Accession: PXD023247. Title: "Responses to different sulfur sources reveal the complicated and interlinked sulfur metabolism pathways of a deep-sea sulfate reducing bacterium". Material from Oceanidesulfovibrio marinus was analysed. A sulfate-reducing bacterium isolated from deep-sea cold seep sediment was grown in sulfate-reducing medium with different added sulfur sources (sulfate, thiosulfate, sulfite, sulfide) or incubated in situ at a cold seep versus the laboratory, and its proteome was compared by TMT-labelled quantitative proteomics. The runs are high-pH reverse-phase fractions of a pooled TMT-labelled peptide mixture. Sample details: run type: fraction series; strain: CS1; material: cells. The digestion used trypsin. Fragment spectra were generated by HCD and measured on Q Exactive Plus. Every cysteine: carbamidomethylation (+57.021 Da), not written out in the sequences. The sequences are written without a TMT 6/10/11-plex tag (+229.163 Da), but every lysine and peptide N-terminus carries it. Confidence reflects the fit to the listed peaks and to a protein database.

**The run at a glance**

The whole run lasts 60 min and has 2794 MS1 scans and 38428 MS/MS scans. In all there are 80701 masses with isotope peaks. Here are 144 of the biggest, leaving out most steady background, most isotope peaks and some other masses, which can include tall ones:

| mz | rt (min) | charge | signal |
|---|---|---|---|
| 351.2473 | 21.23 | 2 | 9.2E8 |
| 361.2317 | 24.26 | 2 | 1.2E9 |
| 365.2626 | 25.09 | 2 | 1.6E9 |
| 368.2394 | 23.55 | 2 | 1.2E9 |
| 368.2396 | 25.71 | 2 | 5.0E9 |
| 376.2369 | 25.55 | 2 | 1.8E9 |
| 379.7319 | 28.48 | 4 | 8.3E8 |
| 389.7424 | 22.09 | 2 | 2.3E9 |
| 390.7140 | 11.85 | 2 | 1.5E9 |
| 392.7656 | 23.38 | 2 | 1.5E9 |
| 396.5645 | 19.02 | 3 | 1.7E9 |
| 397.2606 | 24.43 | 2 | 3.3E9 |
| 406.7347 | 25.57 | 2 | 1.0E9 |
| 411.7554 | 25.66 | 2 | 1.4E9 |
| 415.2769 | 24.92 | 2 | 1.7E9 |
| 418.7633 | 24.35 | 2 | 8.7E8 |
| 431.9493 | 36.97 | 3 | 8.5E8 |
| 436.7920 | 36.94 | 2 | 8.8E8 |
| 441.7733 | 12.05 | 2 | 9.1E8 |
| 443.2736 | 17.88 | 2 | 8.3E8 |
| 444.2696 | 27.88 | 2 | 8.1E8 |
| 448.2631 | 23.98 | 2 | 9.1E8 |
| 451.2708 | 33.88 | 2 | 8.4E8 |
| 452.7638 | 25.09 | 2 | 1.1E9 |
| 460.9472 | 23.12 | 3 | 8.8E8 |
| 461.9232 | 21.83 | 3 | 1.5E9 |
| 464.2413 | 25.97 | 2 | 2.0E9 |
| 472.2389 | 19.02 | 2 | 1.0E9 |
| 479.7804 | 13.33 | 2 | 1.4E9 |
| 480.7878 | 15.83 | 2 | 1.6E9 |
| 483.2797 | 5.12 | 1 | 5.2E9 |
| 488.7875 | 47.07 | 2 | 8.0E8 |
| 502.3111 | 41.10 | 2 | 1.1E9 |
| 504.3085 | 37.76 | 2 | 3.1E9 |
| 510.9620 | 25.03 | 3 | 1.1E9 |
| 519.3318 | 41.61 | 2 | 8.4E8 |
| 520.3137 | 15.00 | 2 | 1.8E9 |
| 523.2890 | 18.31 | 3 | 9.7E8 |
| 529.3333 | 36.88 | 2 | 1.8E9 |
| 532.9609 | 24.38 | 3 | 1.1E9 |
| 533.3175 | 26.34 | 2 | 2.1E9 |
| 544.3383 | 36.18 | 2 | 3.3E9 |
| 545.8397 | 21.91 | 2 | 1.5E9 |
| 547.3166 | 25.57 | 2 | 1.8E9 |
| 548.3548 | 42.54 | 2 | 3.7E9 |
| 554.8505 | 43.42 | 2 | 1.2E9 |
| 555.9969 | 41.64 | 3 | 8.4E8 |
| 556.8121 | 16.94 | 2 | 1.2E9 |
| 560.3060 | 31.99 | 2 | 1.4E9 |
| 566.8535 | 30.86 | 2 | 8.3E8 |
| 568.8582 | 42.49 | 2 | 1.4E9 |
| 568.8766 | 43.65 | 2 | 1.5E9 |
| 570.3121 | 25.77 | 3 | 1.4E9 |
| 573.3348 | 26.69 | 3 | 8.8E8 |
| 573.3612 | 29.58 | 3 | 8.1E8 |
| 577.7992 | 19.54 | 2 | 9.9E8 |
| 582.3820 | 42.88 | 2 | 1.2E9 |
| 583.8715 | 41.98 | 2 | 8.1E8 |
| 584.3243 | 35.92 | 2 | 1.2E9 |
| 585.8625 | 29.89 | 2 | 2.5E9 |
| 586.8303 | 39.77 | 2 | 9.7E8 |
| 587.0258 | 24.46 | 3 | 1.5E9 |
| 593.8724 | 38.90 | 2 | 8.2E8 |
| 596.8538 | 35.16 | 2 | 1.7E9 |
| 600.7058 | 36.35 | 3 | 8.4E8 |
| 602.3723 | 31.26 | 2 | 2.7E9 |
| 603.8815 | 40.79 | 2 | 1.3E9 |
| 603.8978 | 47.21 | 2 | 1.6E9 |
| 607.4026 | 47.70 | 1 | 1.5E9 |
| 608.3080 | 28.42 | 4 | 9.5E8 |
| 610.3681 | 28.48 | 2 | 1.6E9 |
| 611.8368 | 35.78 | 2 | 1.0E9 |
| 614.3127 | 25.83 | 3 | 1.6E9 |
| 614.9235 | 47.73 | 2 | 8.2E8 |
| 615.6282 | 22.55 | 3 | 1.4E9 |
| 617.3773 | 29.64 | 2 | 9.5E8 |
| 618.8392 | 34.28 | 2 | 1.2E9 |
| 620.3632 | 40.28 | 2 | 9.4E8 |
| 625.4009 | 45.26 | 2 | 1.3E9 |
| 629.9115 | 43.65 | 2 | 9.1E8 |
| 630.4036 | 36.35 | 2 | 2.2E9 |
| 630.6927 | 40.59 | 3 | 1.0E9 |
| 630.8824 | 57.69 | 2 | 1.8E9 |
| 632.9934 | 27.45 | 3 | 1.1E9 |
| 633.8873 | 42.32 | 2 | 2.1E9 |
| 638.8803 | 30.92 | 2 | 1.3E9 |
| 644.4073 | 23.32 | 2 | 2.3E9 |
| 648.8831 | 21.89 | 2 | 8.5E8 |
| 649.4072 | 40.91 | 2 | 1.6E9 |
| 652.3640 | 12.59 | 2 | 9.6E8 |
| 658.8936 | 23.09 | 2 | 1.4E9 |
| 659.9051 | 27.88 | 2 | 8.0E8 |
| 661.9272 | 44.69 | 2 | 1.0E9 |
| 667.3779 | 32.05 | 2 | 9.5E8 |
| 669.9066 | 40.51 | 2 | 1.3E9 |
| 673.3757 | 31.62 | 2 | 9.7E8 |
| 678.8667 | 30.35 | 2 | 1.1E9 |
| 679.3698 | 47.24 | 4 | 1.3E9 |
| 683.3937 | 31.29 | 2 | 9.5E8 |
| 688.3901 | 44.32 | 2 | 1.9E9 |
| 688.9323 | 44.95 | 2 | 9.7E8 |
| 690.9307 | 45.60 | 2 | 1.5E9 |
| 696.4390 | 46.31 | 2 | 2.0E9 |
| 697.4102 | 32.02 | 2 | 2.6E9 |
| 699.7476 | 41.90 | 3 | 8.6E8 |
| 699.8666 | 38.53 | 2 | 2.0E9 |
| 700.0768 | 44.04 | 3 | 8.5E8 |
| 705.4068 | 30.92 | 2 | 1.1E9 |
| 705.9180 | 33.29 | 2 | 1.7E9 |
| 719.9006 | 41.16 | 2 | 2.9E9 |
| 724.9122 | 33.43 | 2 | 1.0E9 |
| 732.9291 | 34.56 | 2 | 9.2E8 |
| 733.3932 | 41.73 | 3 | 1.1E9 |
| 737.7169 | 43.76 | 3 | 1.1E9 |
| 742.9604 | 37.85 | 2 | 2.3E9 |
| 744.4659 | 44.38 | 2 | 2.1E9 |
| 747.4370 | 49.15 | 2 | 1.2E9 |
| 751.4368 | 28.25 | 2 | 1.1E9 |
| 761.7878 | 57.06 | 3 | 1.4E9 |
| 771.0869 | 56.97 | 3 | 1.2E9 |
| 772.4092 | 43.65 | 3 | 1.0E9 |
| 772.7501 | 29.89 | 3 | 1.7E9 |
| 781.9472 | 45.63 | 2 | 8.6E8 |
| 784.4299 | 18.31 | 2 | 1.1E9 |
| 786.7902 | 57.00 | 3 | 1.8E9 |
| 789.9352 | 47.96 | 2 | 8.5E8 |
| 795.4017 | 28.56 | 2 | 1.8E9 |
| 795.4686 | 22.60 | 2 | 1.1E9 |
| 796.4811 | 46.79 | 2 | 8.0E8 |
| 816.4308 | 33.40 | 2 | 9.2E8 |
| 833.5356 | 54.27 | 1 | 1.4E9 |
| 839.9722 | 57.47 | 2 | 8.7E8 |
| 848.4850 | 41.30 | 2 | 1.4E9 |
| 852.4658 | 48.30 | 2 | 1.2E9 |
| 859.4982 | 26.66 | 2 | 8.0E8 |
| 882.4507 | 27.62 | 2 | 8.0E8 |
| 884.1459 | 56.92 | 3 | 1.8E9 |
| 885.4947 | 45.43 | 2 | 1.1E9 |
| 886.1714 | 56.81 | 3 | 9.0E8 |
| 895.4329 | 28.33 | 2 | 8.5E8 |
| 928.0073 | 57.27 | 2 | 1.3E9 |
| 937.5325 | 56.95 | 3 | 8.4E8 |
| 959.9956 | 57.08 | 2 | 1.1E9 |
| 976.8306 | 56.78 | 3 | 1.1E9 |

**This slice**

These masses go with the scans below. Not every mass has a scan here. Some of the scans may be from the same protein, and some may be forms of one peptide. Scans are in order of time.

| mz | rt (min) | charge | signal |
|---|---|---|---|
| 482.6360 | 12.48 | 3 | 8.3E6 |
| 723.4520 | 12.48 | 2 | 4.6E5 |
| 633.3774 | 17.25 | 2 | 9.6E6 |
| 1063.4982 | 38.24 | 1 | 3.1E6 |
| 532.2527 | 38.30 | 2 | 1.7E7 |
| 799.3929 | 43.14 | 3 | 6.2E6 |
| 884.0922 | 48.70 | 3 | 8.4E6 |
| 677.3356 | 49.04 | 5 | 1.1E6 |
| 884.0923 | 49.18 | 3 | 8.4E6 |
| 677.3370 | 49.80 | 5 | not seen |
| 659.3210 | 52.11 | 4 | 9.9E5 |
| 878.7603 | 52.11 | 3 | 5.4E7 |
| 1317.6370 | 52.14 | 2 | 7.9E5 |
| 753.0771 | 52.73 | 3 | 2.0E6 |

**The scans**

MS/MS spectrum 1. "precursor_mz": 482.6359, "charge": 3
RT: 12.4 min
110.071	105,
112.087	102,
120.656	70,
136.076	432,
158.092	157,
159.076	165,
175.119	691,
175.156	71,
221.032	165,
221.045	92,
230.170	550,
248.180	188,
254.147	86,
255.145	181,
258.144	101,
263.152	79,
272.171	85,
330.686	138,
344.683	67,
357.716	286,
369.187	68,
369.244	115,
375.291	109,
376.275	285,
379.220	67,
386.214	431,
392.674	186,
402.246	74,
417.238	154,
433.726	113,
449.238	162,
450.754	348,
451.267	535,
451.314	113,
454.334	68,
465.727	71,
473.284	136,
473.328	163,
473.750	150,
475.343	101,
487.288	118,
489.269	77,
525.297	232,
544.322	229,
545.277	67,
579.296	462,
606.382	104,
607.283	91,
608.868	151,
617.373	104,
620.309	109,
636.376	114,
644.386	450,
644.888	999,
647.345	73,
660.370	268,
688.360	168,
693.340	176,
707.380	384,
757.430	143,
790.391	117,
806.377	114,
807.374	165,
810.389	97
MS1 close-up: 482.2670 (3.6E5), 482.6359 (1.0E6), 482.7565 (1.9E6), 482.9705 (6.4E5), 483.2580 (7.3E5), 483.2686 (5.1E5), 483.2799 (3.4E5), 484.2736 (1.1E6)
Possible sequences:
1. GEEAKPK - 0.85
2. none of these - 0.15
Interpreted peaks:
110.071	105 <unknown>,
112.087	102 <unknown>,
120.656	70 <unknown>,
136.076	432 <unknown>,
158.092	157 <unknown>,
159.076	165 <unknown>,
175.119	691 <unknown>,
175.156	71 <unknown>,
221.032	165 <unknown>,
221.045	92 <unknown>,
230.170	550 <whole tag>,
248.180	188 <unknown>,
254.147	86 <unknown>,
255.145	181 <unknown>,
258.144	101 <unknown>,
263.152	79 <unknown>,
272.171	85 <unknown>,
330.686	138 <unknown>,
344.683	67 <unknown>,
357.716	286 <unknown>,
369.187	68 <unknown>,
369.244	115 <unknown>,
375.291	109 <unknown>,
376.275	285 <y1>,
379.220	67 <unknown>,
386.214	431 <unknown>,
392.674	186 <unknown>,
402.246	74 <unknown>,
417.238	154 <unknown>,
433.726	113 <unknown>,
449.238	162 <unknown>,
450.754	348 <unknown>,
451.267	535 <unknown>,
451.314	113 <y4^2>,
454.334	68 <unknown>,
465.727	71 <unknown>,
473.284	136 <unknown>,
473.328	163 <y2>,
473.750	150 <unknown>,
475.343	101 <unknown>,
487.288	118 <b5^2>,
489.269	77 <unknown>,
525.297	232 <unknown>,
544.322	229 <unknown>,
545.277	67 <b3>,
579.296	462 <unknown>,
606.382	104 <unknown>,
607.283	91 <unknown>,
608.868	151 <unknown>,
617.373	104 <unknown>,
620.309	109 <unknown>,
636.376	114 <unknown>,
644.386	450 <unknown>,
644.888	999 <unknown>,
647.345	73 <unknown>,
660.370	268 <unknown>,
688.360	168 <unknown>,
693.340	176 <unknown>,
707.380	384 <unknown>,
757.430	143 <unknown>,
790.391	117 <unknown>,
806.377	114 <unknown>,
807.374	165 <unknown>,
810.389	97 <unknown>

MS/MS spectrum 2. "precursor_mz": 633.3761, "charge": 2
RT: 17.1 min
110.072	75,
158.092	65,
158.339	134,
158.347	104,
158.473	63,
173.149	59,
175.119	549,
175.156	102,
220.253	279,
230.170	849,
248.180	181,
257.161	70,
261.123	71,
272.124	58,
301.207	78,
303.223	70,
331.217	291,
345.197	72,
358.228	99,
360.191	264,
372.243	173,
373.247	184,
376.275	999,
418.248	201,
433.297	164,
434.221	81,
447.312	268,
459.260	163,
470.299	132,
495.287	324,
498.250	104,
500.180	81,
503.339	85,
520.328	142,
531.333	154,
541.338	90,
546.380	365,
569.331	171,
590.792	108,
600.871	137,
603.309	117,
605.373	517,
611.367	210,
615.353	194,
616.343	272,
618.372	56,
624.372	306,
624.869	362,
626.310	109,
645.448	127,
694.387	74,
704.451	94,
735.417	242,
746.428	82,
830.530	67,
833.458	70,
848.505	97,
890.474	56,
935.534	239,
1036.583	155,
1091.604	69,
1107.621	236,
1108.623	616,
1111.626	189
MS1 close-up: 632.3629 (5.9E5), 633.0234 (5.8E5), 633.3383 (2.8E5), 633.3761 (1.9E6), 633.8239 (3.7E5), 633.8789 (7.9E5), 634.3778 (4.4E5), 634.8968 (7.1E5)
Possible sequences:
1. TSLTNSGK - 0.99
Interpreted peaks:
110.072	75 <unknown>,
158.092	65 <unknown>,
158.339	134 <unknown>,
158.347	104 <unknown>,
158.473	63 <unknown>,
173.149	59 <unknown>,
175.119	549 <unknown>,
175.156	102 <unknown>,
220.253	279 <unknown>,
230.170	849 <whole tag>,
248.180	181 <unknown>,
257.161	70 <unknown>,
261.123	71 <unknown>,
272.124	58 <unknown>,
301.207	78 <unknown>,
303.223	70 <a1>,
331.217	291 <b1>,
345.197	72 <unknown>,
358.228	99 <unknown>,
360.191	264 <unknown>,
372.243	173 <unknown>,
373.247	184 <unknown>,
376.275	999 <y1>,
418.248	201 <b2>,
433.297	164 <y2>,
434.221	81 <unknown>,
447.312	268 <unknown>,
459.260	163 <y7-H2O^2>,
470.299	132 <unknown>,
495.287	324 <unknown>,
498.250	104 <unknown>,
500.180	81 <unknown>,
503.339	85 <a3>,
520.328	142 <y3>,
531.333	154 <b3>,
541.338	90 <unknown>,
546.380	365 <unknown>,
569.331	171 <unknown>,
590.792	108 <unknown>,
600.871	137 <unknown>,
603.309	117 <unknown>,
605.373	517 <unknown>,
611.367	210 <unknown>,
615.353	194 <unknown>,
616.343	272 <unknown>,
618.372	56 <unknown>,
624.372	306 <precursor-H2O^2>,
624.869	362 <precursor-NH3^2>,
626.310	109 <unknown>,
645.448	127 <unknown>,
694.387	74 <unknown>,
704.451	94 <unknown>,
735.417	242 <y5>,
746.428	82 <b5>,
830.530	67 <unknown>,
833.458	70 <b6>,
848.505	97 <y6>,
890.474	56 <b7>,
935.534	239 <y7>,
1036.583	155 <unknown>,
1091.604	69 <unknown>,
1107.621	236 <unknown>,
1108.623	616 <unknown>,
1111.626	189 <unknown>

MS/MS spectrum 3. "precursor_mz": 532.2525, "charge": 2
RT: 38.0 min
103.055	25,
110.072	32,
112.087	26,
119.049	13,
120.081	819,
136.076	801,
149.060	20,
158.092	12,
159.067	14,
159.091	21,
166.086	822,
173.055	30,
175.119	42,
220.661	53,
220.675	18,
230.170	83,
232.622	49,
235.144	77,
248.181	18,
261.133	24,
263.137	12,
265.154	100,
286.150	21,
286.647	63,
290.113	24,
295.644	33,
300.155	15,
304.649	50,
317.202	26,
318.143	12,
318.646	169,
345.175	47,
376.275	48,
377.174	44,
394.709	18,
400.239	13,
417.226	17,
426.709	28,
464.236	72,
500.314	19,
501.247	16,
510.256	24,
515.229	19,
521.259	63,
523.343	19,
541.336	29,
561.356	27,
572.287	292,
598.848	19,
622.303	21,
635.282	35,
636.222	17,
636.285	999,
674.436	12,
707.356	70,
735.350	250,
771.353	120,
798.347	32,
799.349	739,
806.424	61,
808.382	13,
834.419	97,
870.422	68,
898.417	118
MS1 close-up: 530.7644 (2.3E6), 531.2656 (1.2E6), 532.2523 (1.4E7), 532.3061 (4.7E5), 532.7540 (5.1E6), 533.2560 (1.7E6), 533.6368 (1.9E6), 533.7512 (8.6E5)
Possible sequences:
1. SM(ox)GDYVF - 0.99
Interpreted peaks:
103.055	25 <unknown>,
110.072	32 <unknown>,
112.087	26 <unknown>,
119.049	13 <unknown>,
120.081	819 <imm F>,
136.076	801 <imm Y>,
149.060	20 <unknown>,
158.092	12 <unknown>,
159.067	14 <unknown>,
159.091	21 <unknown>,
166.086	822 <y1>,
173.055	30 <internal GD>,
175.119	42 <unknown>,
220.661	53 <unknown>,
220.675	18 <unknown>,
230.170	83 <whole tag>,
232.622	49 <unknown>,
235.144	77 <internal YV-CO>,
248.181	18 <unknown>,
261.133	24 <unknown>,
263.137	12 <internal YV>,
265.154	100 <y2>,
286.150	21 <unknown>,
286.647	63 <unknown>,
290.113	24 <unknown>,
295.644	33 <unknown>,
300.155	15 <unknown>,
304.649	50 <unknown>,
317.202	26 <b1>,
318.143	12 <unknown>,
318.646	169 <unknown>,
345.175	47 <unknown>,
376.275	48 <unknown>,
377.174	44 <unknown>,
394.709	18 <unknown>,
400.239	13 <b2-CH4SO>,
417.226	17 <unknown>,
426.709	28 <unknown>,
464.236	72 <b2>,
500.314	19 <unknown>,
501.247	16 <unknown>,
510.256	24 <unknown>,
515.229	19 <unknown>,
521.259	63 <b3>,
523.343	19 <unknown>,
541.336	29 <unknown>,
561.356	27 <unknown>,
572.287	292 <b4-CH4SO>,
598.848	19 <unknown>,
622.303	21 <unknown>,
635.282	35 <unknown>,
636.222	17 <unknown>,
636.285	999 <b4>,
674.436	12 <unknown>,
707.356	70 <unknown>,
735.350	250 <b5-CH4SO>,
771.353	120 <a5>,
798.347	32 <unknown>,
799.349	739 <b5>,
806.424	61 <unknown>,
808.382	13 <unknown>,
834.419	97 <b6-CH4SO>,
870.422	68 <a6>,
898.417	118 <b6>

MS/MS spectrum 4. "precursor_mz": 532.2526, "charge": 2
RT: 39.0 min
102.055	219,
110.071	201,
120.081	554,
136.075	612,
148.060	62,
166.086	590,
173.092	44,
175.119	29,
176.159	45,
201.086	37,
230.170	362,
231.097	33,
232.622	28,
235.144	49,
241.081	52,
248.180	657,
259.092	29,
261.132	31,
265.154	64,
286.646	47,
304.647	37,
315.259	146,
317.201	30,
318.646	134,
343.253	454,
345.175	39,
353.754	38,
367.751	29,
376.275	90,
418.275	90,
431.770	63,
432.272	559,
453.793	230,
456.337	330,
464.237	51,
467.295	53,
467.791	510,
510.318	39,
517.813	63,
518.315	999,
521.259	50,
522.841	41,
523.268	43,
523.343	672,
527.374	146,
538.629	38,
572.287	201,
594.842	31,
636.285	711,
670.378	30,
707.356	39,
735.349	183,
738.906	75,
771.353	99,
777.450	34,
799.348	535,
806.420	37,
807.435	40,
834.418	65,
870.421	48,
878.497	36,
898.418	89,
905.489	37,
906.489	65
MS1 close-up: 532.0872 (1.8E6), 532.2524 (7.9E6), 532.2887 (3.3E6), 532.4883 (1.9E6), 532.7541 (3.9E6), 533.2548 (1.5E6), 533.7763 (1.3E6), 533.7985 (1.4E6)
Same precursor as scan 3. Recurring here: that scan's b1, b2, b3, b4, b5, b6, y1 and y2.
Possible sequences:
1. SM(ox)GDYVF - 0.99
Interpreted peaks:
102.055	219 <unknown>,
110.071	201 <unknown>,
120.081	554 <imm F>,
136.075	612 <imm Y>,
148.060	62 <unknown>,
166.086	590 <y1>,
173.092	44 <unknown>,
175.119	29 <unknown>,
176.159	45 <unknown>,
201.086	37 <unknown>,
230.170	362 <whole tag>,
231.097	33 <unknown>,
232.622	28 <unknown>,
235.144	49 <unknown>,
241.081	52 <unknown>,
248.180	657 <unknown>,
259.092	29 <unknown>,
261.132	31 <unknown>,
265.154	64 <y2>,
286.646	47 <unknown>,
304.647	37 <unknown>,
315.259	146 <unknown>,
317.201	30 <b1>,
318.646	134 <unknown>,
343.253	454 <unknown>,
345.175	39 <unknown>,
353.754	38 <unknown>,
367.751	29 <unknown>,
376.275	90 <unknown>,
418.275	90 <unknown>,
431.770	63 <unknown>,
432.272	559 <unknown>,
453.793	230 <unknown>,
456.337	330 <unknown>,
464.237	51 <b2>,
467.295	53 <unknown>,
467.791	510 <unknown>,
510.318	39 <unknown>,
517.813	63 <unknown>,
518.315	999 <unknown>,
521.259	50 <b3>,
522.841	41 <unknown>,
523.268	43 <unknown>,
523.343	672 <unknown>,
527.374	146 <unknown>,
538.629	38 <unknown>,
572.287	201 <b4-CH4SO>,
594.842	31 <unknown>,
636.285	711 <b4>,
670.378	30 <unknown>,
707.356	39 <unknown>,
735.349	183 <b5-CH4SO>,
738.906	75 <unknown>,
771.353	99 <a5>,
777.450	34 <unknown>,
799.348	535 <b5>,
806.420	37 <unknown>,
807.435	40 <unknown>,
834.418	65 <b6-CH4SO>,
870.421	48 <a6>,
878.497	36 <unknown>,
898.418	89 <b6>,
905.489	37 <unknown>,
906.489	65 <unknown>

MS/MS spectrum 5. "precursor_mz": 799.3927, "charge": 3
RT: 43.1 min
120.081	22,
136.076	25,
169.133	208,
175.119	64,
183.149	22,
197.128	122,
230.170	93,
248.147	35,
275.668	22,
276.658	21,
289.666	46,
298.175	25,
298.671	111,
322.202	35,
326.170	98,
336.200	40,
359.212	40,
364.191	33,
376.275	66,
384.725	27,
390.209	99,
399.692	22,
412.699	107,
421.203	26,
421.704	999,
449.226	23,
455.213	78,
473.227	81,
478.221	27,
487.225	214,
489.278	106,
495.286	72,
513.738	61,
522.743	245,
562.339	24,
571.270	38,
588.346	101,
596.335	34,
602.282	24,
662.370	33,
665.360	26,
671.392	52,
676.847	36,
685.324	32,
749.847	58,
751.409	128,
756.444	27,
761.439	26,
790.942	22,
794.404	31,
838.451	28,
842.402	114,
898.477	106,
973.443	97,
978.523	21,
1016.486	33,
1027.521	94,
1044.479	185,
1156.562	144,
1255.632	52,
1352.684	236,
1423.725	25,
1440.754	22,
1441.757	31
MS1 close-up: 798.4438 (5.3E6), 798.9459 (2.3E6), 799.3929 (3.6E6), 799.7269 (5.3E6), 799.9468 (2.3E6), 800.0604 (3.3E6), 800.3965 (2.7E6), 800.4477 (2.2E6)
Possible sequences:
1. AGHTMDMAPVEEFYVVSQR - 0.99
Interpreted peaks:
120.081	22 <imm F>,
136.076	25 <imm Y>,
169.133	208 <internal PV-CO>,
175.119	64 <y1>,
183.149	22 <unknown>,
197.128	122 <internal PV>,
230.170	93 <whole tag>,
248.147	35 <b3^2>,
275.668	22 <unknown>,
276.658	21 <unknown>,
289.666	46 <b4-H2O^2>,
298.175	25 <unknown>,
298.671	111 <b4^2>,
322.202	35 <unknown>,
326.170	98 <internal PVE>,
336.200	40 <unknown>,
359.212	40 <unknown>,
364.191	33 <b5^2>,
376.275	66 <unknown>,
384.725	27 <unknown>,
390.209	99 <y3>,
399.692	22 <unknown>,
412.699	107 <b6-H2O^2>,
421.203	26 <unknown>,
421.704	999 <b6^2>,
449.226	23 <unknown>,
455.213	78 <internal PVEE>,
473.227	81 <unknown>,
478.221	27 <b7-H2O^2>,
487.225	214 <b7^2>,
489.278	106 <y4>,
495.286	72 <b3>,
513.738	61 <b8-H2O^2>,
522.743	245 <b8^2>,
562.339	24 <unknown>,
571.270	38 <b9^2>,
588.346	101 <y5>,
596.335	34 <b4>,
602.282	24 <internal PVEEF>,
662.370	33 <unknown>,
665.360	26 <unknown>,
671.392	52 <unknown>,
676.847	36 <y11^2>,
685.324	32 <b11^2>,
749.847	58 <b12^2>,
751.409	128 <y6>,
756.444	27 <unknown>,
761.439	26 <unknown>,
790.942	22 <unknown>,
794.404	31 <unknown>,
838.451	28 <unknown>,
842.402	114 <b6>,
898.477	106 <y7>,
973.443	97 <b7>,
978.523	21 <unknown>,
1016.486	33 <a8>,
1027.521	94 <y8>,
1044.479	185 <b8>,
1156.562	144 <y9>,
1255.632	52 <y10>,
1352.684	236 <y11>,
1423.725	25 <y12>,
1440.754	22 <unknown>,
1441.757	31 <unknown>

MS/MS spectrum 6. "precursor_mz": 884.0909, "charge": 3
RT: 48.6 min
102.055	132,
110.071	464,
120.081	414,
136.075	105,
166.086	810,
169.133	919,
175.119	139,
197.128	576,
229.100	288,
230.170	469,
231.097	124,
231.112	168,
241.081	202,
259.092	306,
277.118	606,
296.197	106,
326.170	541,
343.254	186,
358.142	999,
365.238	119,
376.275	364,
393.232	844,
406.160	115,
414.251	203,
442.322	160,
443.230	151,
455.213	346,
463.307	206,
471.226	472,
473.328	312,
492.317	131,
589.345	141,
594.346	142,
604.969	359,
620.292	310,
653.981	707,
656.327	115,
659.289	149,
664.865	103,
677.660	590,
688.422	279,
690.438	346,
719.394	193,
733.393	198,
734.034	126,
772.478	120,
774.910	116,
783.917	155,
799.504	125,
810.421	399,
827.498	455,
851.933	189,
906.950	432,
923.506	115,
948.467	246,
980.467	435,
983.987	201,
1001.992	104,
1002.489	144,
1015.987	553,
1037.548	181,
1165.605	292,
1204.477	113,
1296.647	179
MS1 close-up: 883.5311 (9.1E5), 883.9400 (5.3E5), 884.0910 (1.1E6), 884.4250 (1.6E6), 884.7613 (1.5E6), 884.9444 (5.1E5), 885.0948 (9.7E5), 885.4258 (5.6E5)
Possible sequences:
1. LVFTHPFEAGHTMDM(ox)APVEEF - 0.98
Interpreted peaks:
102.055	132 <imm E>,
110.071	464 <imm H>,
120.081	414 <imm F>,
136.075	105 <unknown>,
166.086	810 <y1>,
169.133	919 <unknown>,
175.119	139 <unknown>,
197.128	576 <unknown>,
229.100	288 <unknown>,
230.170	469 <whole tag>,
231.097	124 <unknown>,
231.112	168 <unknown>,
241.081	202 <unknown>,
259.092	306 <unknown>,
277.118	606 <y2-H2O>,
296.197	106 <unknown>,
326.170	541 <internal PVE>,
343.254	186 <b1>,
358.142	999 <unknown>,
365.238	119 <unknown>,
376.275	364 <unknown>,
393.232	844 <unknown>,
406.160	115 <y3-H2O>,
414.251	203 <b5^2>,
442.322	160 <b2>,
443.230	151 <unknown>,
455.213	346 <internal PVEE>,
463.307	206 <unknown>,
471.226	472 <unknown>,
473.328	312 <unknown>,
492.317	131 <unknown>,
589.345	141 <unknown>,
594.346	142 <unknown>,
604.969	359 <unknown>,
620.292	310 <y5>,
653.981	707 <unknown>,
656.327	115 <unknown>,
659.289	149 <unknown>,
664.865	103 <b10^2>,
677.660	590 <unknown>,
688.422	279 <unknown>,
690.438	346 <b4>,
719.394	193 <unknown>,
733.393	198 <b11^2>,
734.034	126 <unknown>,
772.478	120 <unknown>,
774.910	116 <b12-H2O^2>,
783.917	155 <b12^2>,
799.504	125 <a5>,
810.421	399 <unknown>,
827.498	455 <b5>,
851.933	189 <unknown>,
906.950	432 <b14^2>,
923.506	115 <unknown>,
948.467	246 <unknown>,
980.467	435 <b15^2>,
983.987	201 <unknown>,
1001.992	104 <unknown>,
1002.489	144 <unknown>,
1015.987	553 <b16^2>,
1037.548	181 <unknown>,
1165.605	292 <unknown>,
1204.477	113 <unknown>,
1296.647	179 <unknown>

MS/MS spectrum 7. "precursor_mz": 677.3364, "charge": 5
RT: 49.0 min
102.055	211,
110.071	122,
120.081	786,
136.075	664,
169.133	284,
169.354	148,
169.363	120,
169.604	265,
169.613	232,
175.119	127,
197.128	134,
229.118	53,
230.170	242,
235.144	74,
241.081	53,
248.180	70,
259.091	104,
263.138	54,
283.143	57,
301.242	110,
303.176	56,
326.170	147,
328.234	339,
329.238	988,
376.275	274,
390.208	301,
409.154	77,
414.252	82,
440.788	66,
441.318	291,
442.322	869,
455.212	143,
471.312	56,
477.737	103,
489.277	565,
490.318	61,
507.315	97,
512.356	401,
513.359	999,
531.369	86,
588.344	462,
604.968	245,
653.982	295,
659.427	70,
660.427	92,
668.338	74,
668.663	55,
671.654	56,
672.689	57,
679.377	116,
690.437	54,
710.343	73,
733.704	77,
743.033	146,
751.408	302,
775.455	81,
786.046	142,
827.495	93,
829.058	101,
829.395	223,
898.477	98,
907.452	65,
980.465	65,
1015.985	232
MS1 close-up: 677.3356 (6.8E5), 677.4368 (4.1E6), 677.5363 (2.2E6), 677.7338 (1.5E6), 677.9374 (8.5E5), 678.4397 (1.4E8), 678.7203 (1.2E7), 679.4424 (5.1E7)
Against scan 6, this peptide measures about 732.39 Da heavier. Shared peaks include that scan's b2, b4, b5, b5^2, b15^2 and b16^2. Moved by the same mass: scan 6's y1 to 898.477 (y7 here).
Possible sequences:
1. LVFTHPFEAGHTMDM(ox)APVEEFYVVSQR - 0.55
2. LVFTHPFEAGHTM(ox)DMAPVEEFYVVSQR - 0.40
The doubt is over which residue is modified.
Interpreted peaks, taking the likeliest candidate:
102.055	211 <imm E>,
110.071	122 <imm H>,
120.081	786 <imm F>,
136.075	664 <imm Y>,
169.133	284 <internal PV-CO>,
169.354	148 <unknown>,
169.363	120 <unknown>,
169.604	265 <unknown>,
169.613	232 <unknown>,
175.119	127 <y1>,
197.128	134 <internal PV>,
229.118	53 <internal VE>,
230.170	242 <whole tag>,
235.144	74 <internal YV-CO>,
241.081	53 <internal EE-H2O>,
248.180	70 <unknown>,
259.091	104 <internal EE>,
263.138	54 <internal YV>,
283.143	57 <unknown>,
301.242	110 <unknown>,
303.176	56 <y2>,
326.170	147 <internal PVE>,
328.234	339 <unknown>,
329.238	988 <unknown>,
376.275	274 <unknown>,
390.208	301 <y3>,
409.154	77 <unknown>,
414.252	82 <b5^2>,
440.788	66 <unknown>,
441.318	291 <unknown>,
442.322	869 <b2>,
455.212	143 <internal PVEE>,
471.312	56 <unknown>,
477.737	103 <unknown>,
489.277	565 <y4>,
490.318	61 <unknown>,
507.315	97 <unknown>,
512.356	401 <unknown>,
513.359	999 <unknown>,
531.369	86 <unknown>,
588.344	462 <y5>,
604.968	245 <b14^3>,
653.982	295 <b15^3>,
659.427	70 <unknown>,
660.427	92 <unknown>,
668.338	74 <unknown>,
668.663	55 <unknown>,
671.654	56 <unknown>,
672.689	57 <unknown>,
679.377	116 <unknown>,
690.437	54 <b4>,
710.343	73 <unknown>,
733.704	77 <unknown>,
743.033	146 <b18^3>,
751.408	302 <y6>,
775.455	81 <unknown>,
786.046	142 <b19^3>,
827.495	93 <b5>,
829.058	101 <b20^3>,
829.395	223 <b20^3 13C>,
898.477	98 <y7>,
907.452	65 <unknown>,
980.465	65 <b15^2>,
1015.985	232 <b16^2>

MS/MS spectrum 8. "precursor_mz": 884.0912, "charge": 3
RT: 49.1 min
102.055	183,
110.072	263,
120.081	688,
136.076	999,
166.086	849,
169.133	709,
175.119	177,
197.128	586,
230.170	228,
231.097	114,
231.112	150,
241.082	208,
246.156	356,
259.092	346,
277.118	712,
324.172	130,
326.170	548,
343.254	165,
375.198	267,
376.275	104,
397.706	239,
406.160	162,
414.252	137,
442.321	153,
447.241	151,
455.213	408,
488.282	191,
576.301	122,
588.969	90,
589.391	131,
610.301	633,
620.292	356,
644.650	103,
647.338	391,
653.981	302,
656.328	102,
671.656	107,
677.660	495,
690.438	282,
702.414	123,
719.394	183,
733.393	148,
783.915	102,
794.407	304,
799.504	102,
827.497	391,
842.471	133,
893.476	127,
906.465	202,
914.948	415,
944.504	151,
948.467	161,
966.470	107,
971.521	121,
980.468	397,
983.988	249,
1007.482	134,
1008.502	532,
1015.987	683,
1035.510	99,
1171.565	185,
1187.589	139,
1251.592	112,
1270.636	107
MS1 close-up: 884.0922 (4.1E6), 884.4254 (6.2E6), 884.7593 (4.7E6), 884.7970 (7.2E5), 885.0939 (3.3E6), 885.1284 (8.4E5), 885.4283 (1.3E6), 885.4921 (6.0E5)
Same precursor as scan 6. A modification may sit on another residue here, which would move the fragments between the two sites. The peaks in common include scan 6's b5, b5^2, b11^2, b12^2, b15^2, b16^2, y1 and y5.
Possible sequences:
1. LVFTHPFEAGHTM(ox)DMAPVEEF - 0.95
Interpreted peaks:
102.055	183 <imm E>,
110.072	263 <imm H>,
120.081	688 <imm F>,
136.076	999 <unknown>,
166.086	849 <y1>,
169.133	709 <unknown>,
175.119	177 <unknown>,
197.128	586 <unknown>,
230.170	228 <whole tag>,
231.097	114 <unknown>,
231.112	150 <unknown>,
241.082	208 <unknown>,
246.156	356 <unknown>,
259.092	346 <unknown>,
277.118	712 <y2-H2O>,
324.172	130 <unknown>,
326.170	548 <internal PVE>,
343.254	165 <b1>,
375.198	267 <unknown>,
376.275	104 <unknown>,
397.706	239 <unknown>,
406.160	162 <y3-H2O>,
414.252	137 <b5^2>,
442.321	153 <b2>,
447.241	151 <unknown>,
455.213	408 <internal PVEE>,
488.282	191 <unknown>,
576.301	122 <unknown>,
588.969	90 <unknown>,
589.391	131 <b3>,
610.301	633 <unknown>,
620.292	356 <y5>,
644.650	103 <unknown>,
647.338	391 <unknown>,
653.981	302 <unknown>,
656.328	102 <unknown>,
671.656	107 <unknown>,
677.660	495 <unknown>,
690.438	282 <b4>,
702.414	123 <unknown>,
719.394	183 <unknown>,
733.393	148 <b11^2>,
783.915	102 <b12^2>,
794.407	304 <unknown>,
799.504	102 <a5>,
827.497	391 <b5>,
842.471	133 <unknown>,
893.476	127 <unknown>,
906.465	202 <unknown>,
914.948	415 <b14^2>,
944.504	151 <unknown>,
948.467	161 <unknown>,
966.470	107 <unknown>,
971.521	121 <unknown>,
980.468	397 <b15^2>,
983.988	249 <unknown>,
1007.482	134 <unknown>,
1008.502	532 <unknown>,
1015.987	683 <b16^2>,
1035.510	99 <unknown>,
1171.565	185 <unknown>,
1187.589	139 <unknown>,
1251.592	112 <unknown>,
1270.636	107 <unknown>

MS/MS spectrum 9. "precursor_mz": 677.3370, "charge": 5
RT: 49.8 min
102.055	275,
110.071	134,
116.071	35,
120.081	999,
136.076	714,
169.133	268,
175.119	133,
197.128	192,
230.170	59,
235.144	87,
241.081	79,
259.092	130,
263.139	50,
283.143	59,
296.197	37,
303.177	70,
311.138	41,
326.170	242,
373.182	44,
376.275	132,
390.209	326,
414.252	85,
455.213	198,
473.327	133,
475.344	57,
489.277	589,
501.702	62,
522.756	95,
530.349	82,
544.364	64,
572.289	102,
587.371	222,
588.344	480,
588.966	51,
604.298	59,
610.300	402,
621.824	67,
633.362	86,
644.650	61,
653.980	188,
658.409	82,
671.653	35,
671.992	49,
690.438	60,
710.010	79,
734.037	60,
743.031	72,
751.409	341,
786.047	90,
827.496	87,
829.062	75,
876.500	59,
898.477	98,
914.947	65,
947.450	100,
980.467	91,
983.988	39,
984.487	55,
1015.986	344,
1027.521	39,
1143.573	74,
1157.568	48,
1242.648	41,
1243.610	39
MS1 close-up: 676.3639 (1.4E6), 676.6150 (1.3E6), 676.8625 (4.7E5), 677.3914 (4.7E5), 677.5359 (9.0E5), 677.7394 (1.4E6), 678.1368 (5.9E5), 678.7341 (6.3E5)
Relative to scan 8, the neutral mass is about 732.40 Da heavier. Shared peaks include scan 8's b4, b5, b5^2, b14^2, b15^2 and b16^2. Moved by the same mass: scan 8's y1 to 898.477 (y7 here).
Possible sequences:
1. LVFTHPFEAGHTM(ox)DMAPVEEFYVVSQR - 0.90
2. LVFTHPFEAGHTMDM(ox)APVEEFYVVSQR - 0.10
The doubt is over which residue is modified.
Interpreted peaks, taking the likeliest candidate:
102.055	275 <imm E>,
110.071	134 <imm H>,
116.071	35 <unknown>,
120.081	999 <imm F>,
136.076	714 <imm Y>,
169.133	268 <internal PV-CO>,
175.119	133 <y1>,
197.128	192 <internal PV>,
230.170	59 <whole tag>,
235.144	87 <internal YV-CO>,
241.081	79 <internal EE-H2O>,
259.092	130 <internal EE>,
263.139	50 <internal YV>,
283.143	59 <internal FY-CO>,
296.197	37 <unknown>,
303.177	70 <y2>,
311.138	41 <internal FY>,
326.170	242 <internal PVE>,
373.182	44 <y3-NH3>,
376.275	132 <unknown>,
390.209	326 <y3>,
414.252	85 <b5^2>,
455.213	198 <internal PVEE>,
473.327	133 <unknown>,
475.344	57 <unknown>,
489.277	589 <y4>,
501.702	62 <unknown>,
522.756	95 <unknown>,
530.349	82 <unknown>,
544.364	64 <unknown>,
572.289	102 <unknown>,
587.371	222 <unknown>,
588.344	480 <y5>,
588.966	51 <unknown>,
604.298	59 <unknown>,
610.300	402 <b14^3>,
621.824	67 <unknown>,
633.362	86 <unknown>,
644.650	61 <unknown>,
653.980	188 <b15^3>,
658.409	82 <unknown>,
671.653	35 <unknown>,
671.992	49 <unknown>,
690.438	60 <b4>,
710.010	79 <b17^3>,
734.037	60 <unknown>,
743.031	72 <b18^3>,
751.409	341 <y6>,
786.047	90 <b19^3>,
827.496	87 <b5>,
829.062	75 <b20^3>,
876.500	59 <unknown>,
898.477	98 <y7>,
914.947	65 <b14^2>,
947.450	100 <unknown>,
980.467	91 <b15^2>,
983.988	39 <unknown>,
984.487	55 <unknown>,
1015.986	344 <b16^2>,
1027.521	39 <y8>,
1143.573	74 <unknown>,
1157.568	48 <unknown>,
1242.648	41 <unknown>,
1243.610	39 <unknown>

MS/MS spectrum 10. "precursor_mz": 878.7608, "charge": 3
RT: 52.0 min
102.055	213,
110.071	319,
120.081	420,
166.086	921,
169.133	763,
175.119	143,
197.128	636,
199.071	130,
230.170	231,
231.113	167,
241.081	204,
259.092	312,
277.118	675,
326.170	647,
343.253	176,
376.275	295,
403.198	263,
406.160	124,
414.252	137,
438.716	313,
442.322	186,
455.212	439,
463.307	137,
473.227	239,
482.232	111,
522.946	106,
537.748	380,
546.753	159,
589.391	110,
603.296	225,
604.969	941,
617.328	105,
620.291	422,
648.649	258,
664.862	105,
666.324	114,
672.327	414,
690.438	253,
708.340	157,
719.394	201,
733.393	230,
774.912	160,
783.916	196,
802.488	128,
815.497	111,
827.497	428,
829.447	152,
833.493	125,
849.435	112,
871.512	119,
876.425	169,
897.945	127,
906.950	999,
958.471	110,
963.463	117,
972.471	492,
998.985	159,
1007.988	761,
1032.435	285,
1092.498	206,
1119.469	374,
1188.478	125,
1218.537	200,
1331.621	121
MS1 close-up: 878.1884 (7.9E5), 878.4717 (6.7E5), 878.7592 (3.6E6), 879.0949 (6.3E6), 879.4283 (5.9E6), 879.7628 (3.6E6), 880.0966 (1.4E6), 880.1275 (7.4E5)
Against scan 6, this peptide measures about 15.99 Da lighter. The peaks in common include that scan's b5, b5^2, b10^2, b11^2, b12^2, b14^2, y1 and y5. Shifted by that mass, divided by the ion's charge: that scan's b15^2 to 972.471, b16^2 to 1007.988.
Possible sequences:
1. LVFTHPFEAGHTMDMAPVEEF - 0.99
Interpreted peaks:
102.055	213 <imm E>,
110.071	319 <imm H>,
120.081	420 <imm F>,
166.086	921 <y1>,
169.133	763 <internal PV-CO>,
175.119	143 <unknown>,
197.128	636 <internal PV>,
199.071	130 <unknown>,
230.170	231 <whole tag>,
231.113	167 <unknown>,
241.081	204 <internal EE-H2O>,
259.092	312 <internal EE>,
277.118	675 <y2-H2O>,
326.170	647 <internal PVE>,
343.253	176 <b1>,
376.275	295 <unknown>,
403.198	263 <unknown>,
406.160	124 <y3-H2O>,
414.252	137 <b5^2>,
438.716	313 <unknown>,
442.322	186 <b2>,
455.212	439 <internal PVEE>,
463.307	137 <unknown>,
473.227	239 <unknown>,
482.232	111 <unknown>,
522.946	106 <unknown>,
537.748	380 <unknown>,
546.753	159 <unknown>,
589.391	110 <b3>,
603.296	225 <unknown>,
604.969	941 <unknown>,
617.328	105 <unknown>,
620.291	422 <y5>,
648.649	258 <unknown>,
664.862	105 <b10^2>,
666.324	114 <unknown>,
672.327	414 <unknown>,
690.438	253 <b4>,
708.340	157 <unknown>,
719.394	201 <unknown>,
733.393	230 <b11^2>,
774.912	160 <b12-H2O^2>,
783.916	196 <b12^2>,
802.488	128 <unknown>,
815.497	111 <unknown>,
827.497	428 <b5>,
829.447	152 <unknown>,
833.493	125 <unknown>,
849.435	112 <b13^2>,
871.512	119 <unknown>,
876.425	169 <unknown>,
897.945	127 <b14-H2O^2>,
906.950	999 <b14^2>,
958.471	110 <unknown>,
963.463	117 <b15-H2O^2>,
972.471	492 <b15^2>,
998.985	159 <b16-H2O^2>,
1007.988	761 <b16^2>,
1032.435	285 <unknown>,
1092.498	206 <unknown>,
1119.469	374 <unknown>,
1188.478	125 <unknown>,
1218.537	200 <unknown>,
1331.621	121 <unknown>

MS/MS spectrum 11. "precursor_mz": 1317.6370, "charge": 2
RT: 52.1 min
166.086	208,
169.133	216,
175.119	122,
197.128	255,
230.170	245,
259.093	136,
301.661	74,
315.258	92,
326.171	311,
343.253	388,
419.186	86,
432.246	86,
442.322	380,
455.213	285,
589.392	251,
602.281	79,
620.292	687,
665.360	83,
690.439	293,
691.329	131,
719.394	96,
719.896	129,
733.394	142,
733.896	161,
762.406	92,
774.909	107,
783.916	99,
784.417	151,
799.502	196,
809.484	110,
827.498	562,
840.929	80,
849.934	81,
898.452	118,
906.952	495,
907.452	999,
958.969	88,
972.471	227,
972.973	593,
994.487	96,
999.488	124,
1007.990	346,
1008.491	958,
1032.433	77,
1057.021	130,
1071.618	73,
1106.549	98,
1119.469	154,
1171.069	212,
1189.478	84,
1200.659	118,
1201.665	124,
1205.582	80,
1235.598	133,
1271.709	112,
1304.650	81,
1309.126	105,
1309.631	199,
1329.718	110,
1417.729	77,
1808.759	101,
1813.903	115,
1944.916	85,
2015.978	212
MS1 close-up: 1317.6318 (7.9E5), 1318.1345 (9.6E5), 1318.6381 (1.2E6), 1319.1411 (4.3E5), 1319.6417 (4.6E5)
Same neutral mass as scan 10, at another charge and at about the same time. Recurring here: scan 10's b5, b11^2, b12^2, b14^2, b15^2, b16^2, y1 and y5.
Possible sequences:
1. LVFTHPFEAGHTMDMAPVEEF - 0.99
Interpreted peaks:
166.086	208 <y1>,
169.133	216 <unknown>,
175.119	122 <unknown>,
197.128	255 <unknown>,
230.170	245 <whole tag>,
259.093	136 <unknown>,
301.661	74 <unknown>,
315.258	92 <a1>,
326.171	311 <internal PVE>,
343.253	388 <b1>,
419.186	86 <unknown>,
432.246	86 <unknown>,
442.322	380 <b2>,
455.213	285 <internal PVEE>,
589.392	251 <b3>,
602.281	79 <y5-H2O>,
620.292	687 <y5>,
665.360	83 <unknown>,
690.439	293 <b4>,
691.329	131 <y6>,
719.394	96 <unknown>,
719.896	129 <unknown>,
733.394	142 <b11^2>,
733.896	161 <b11^2 13C>,
762.406	92 <unknown>,
774.909	107 <b12-H2O^2>,
783.916	99 <b12^2>,
784.417	151 <b12^2 13C>,
799.502	196 <a5>,
809.484	110 <b5-H2O>,
827.498	562 <b5>,
840.929	80 <unknown>,
849.934	81 <unknown>,
898.452	118 <unknown>,
906.952	495 <b14^2>,
907.452	999 <b14^2 13C>,
958.969	88 <unknown>,
972.471	227 <b15^2>,
972.973	593 <unknown>,
994.487	96 <unknown>,
999.488	124 <unknown>,
1007.990	346 <b16^2>,
1008.491	958 <unknown>,
1032.433	77 <unknown>,
1057.021	130 <unknown>,
1071.618	73 <b7>,
1106.549	98 <unknown>,
1119.469	154 <unknown>,
1171.069	212 <unknown>,
1189.478	84 <unknown>,
1200.659	118 <b8>,
1201.665	124 <b8 13C>,
1205.582	80 <unknown>,
1235.598	133 <unknown>,
1271.709	112 <b9>,
1304.650	81 <unknown>,
1309.126	105 <precursor-NH3^2>,
1309.631	199 <precursor-NH3^2 13C>,
1329.718	110 <unknown>,
1417.729	77 <unknown>,
1808.759	101 <unknown>,
1813.903	115 <unknown>,
1944.916	85 <unknown>,
2015.978	212 <unknown>

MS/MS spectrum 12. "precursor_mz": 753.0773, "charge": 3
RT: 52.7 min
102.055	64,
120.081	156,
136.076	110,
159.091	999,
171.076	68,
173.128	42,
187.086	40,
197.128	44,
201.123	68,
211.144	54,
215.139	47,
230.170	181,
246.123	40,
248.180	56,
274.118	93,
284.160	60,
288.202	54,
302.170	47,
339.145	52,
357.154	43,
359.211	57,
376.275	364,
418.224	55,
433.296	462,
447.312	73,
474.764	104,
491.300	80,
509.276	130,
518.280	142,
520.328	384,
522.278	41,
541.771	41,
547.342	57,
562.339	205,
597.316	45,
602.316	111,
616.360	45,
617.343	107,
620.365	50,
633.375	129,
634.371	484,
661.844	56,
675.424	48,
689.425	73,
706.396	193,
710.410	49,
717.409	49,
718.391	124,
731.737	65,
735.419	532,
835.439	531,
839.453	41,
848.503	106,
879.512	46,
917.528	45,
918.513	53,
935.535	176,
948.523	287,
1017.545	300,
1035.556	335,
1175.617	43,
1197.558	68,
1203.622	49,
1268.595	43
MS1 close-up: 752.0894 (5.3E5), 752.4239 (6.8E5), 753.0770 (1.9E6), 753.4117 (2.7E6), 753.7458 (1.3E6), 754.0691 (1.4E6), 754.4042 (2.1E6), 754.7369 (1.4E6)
Relative to scan 2, the neutral mass is about 991.47 Da heavier. Recurring here: scan 2's y1, y2, y3, y5, y6 and y7.
Possible sequences:
1. EYLAEISWTSLTNSGK - 0.99
Interpreted peaks:
102.055	64 <imm E>,
120.081	156 <unknown>,
136.076	110 <imm Y>,
159.091	999 <imm W>,
171.076	68 <unknown>,
173.128	42 <internal IS-CO>,
187.086	40 <unknown>,
197.128	44 <internal LT-H2O>,
201.123	68 <internal IS>,
211.144	54 <unknown>,
215.139	47 <internal LT>,
230.170	181 <whole tag>,
246.123	40 <internal SW-CO>,
248.180	56 <unknown>,
274.118	93 <internal SW>,
284.160	60 <internal TSL-H2O>,
288.202	54 <unknown>,
302.170	47 <internal TSL>,
339.145	52 <unknown>,
357.154	43 <unknown>,
359.211	57 <b1>,
376.275	364 <y1>,
418.224	55 <unknown>,
433.296	462 <y2>,
447.312	73 <unknown>,
474.764	104 <unknown>,
491.300	80 <unknown>,
509.276	130 <unknown>,
518.280	142 <unknown>,
520.328	384 <y3>,
522.278	41 <b2>,
541.771	41 <unknown>,
547.342	57 <unknown>,
562.339	205 <unknown>,
597.316	45 <unknown>,
602.316	111 <unknown>,
616.360	45 <y4-H2O>,
617.343	107 <b3-H2O>,
620.365	50 <unknown>,
633.375	129 <unknown>,
634.371	484 <y4>,
661.844	56 <unknown>,
675.424	48 <unknown>,
689.425	73 <unknown>,
706.396	193 <b4>,
710.410	49 <unknown>,
717.409	49 <y5-H2O>,
718.391	124 <y5-NH3>,
731.737	65 <unknown>,
735.419	532 <y5>,
835.439	531 <b5>,
839.453	41 <unknown>,
848.503	106 <y6>,
879.512	46 <unknown>,
917.528	45 <y7-H2O>,
918.513	53 <y7-NH3>,
935.535	176 <y7>,
948.523	287 <b6>,
1017.545	300 <b7-H2O>,
1035.556	335 <b7>,
1175.617	43 <unknown>,
1197.558	68 <unknown>,
1203.622	49 <b8-H2O>,
1268.595	43 <unknown>

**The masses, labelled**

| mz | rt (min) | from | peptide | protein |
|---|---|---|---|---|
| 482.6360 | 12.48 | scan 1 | GEEAKPK | DUF4198 domain-containing protein (A0A6P1ZCS2) |
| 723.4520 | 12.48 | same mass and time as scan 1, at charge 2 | GEEAKPK | DUF4198 domain-containing protein (A0A6P1ZCS2) |
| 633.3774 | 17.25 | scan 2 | TSLTNSGK | DUF4198 domain-containing protein (A0A6P1ZCS2) |
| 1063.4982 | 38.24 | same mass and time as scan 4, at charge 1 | SM(ox)GDYVF | DUF4198 domain-containing protein (A0A6P1ZCS2) |
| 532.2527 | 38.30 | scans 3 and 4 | SM(ox)GDYVF | DUF4198 domain-containing protein (A0A6P1ZCS2) |
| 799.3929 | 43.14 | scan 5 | AGHTMDMAPVEEFYVVSQR | DUF4198 domain-containing protein (A0A6P1ZCS2) |
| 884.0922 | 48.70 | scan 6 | LVFTHPFEAGHTMDM(ox)APVEEF | DUF4198 domain-containing protein (A0A6P1ZCS2) |
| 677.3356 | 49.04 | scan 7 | LVFTHPFEAGHTMDM(ox)APVEEFYVVSQR (site uncertain) | DUF4198 domain-containing protein (A0A6P1ZCS2) |
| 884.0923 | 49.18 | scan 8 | LVFTHPFEAGHTM(ox)DMAPVEEF | DUF4198 domain-containing protein (A0A6P1ZCS2) |
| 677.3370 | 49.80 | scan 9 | LVFTHPFEAGHTM(ox)DMAPVEEFYVVSQR (site uncertain) | DUF4198 domain-containing protein (A0A6P1ZCS2) |
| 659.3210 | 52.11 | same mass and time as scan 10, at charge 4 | LVFTHPFEAGHTMDMAPVEEF | DUF4198 domain-containing protein (A0A6P1ZCS2) |
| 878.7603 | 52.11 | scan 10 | LVFTHPFEAGHTMDMAPVEEF | DUF4198 domain-containing protein (A0A6P1ZCS2) |
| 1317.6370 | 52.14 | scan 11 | LVFTHPFEAGHTMDMAPVEEF | DUF4198 domain-containing protein (A0A6P1ZCS2) |
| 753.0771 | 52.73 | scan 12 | EYLAEISWTSLTNSGK | DUF4198 domain-containing protein (A0A6P1ZCS2) |

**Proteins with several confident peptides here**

- Scans 1, 2, 3, 4, 5, 6, 7, 8, 9, 10, 11 and 12: 7 peptides of DUF4198 domain-containing protein (DQK91_18590, A0A6P1ZCS2). These scans cover residues 42-75, 81-96 and 109-115 of its 273 residues.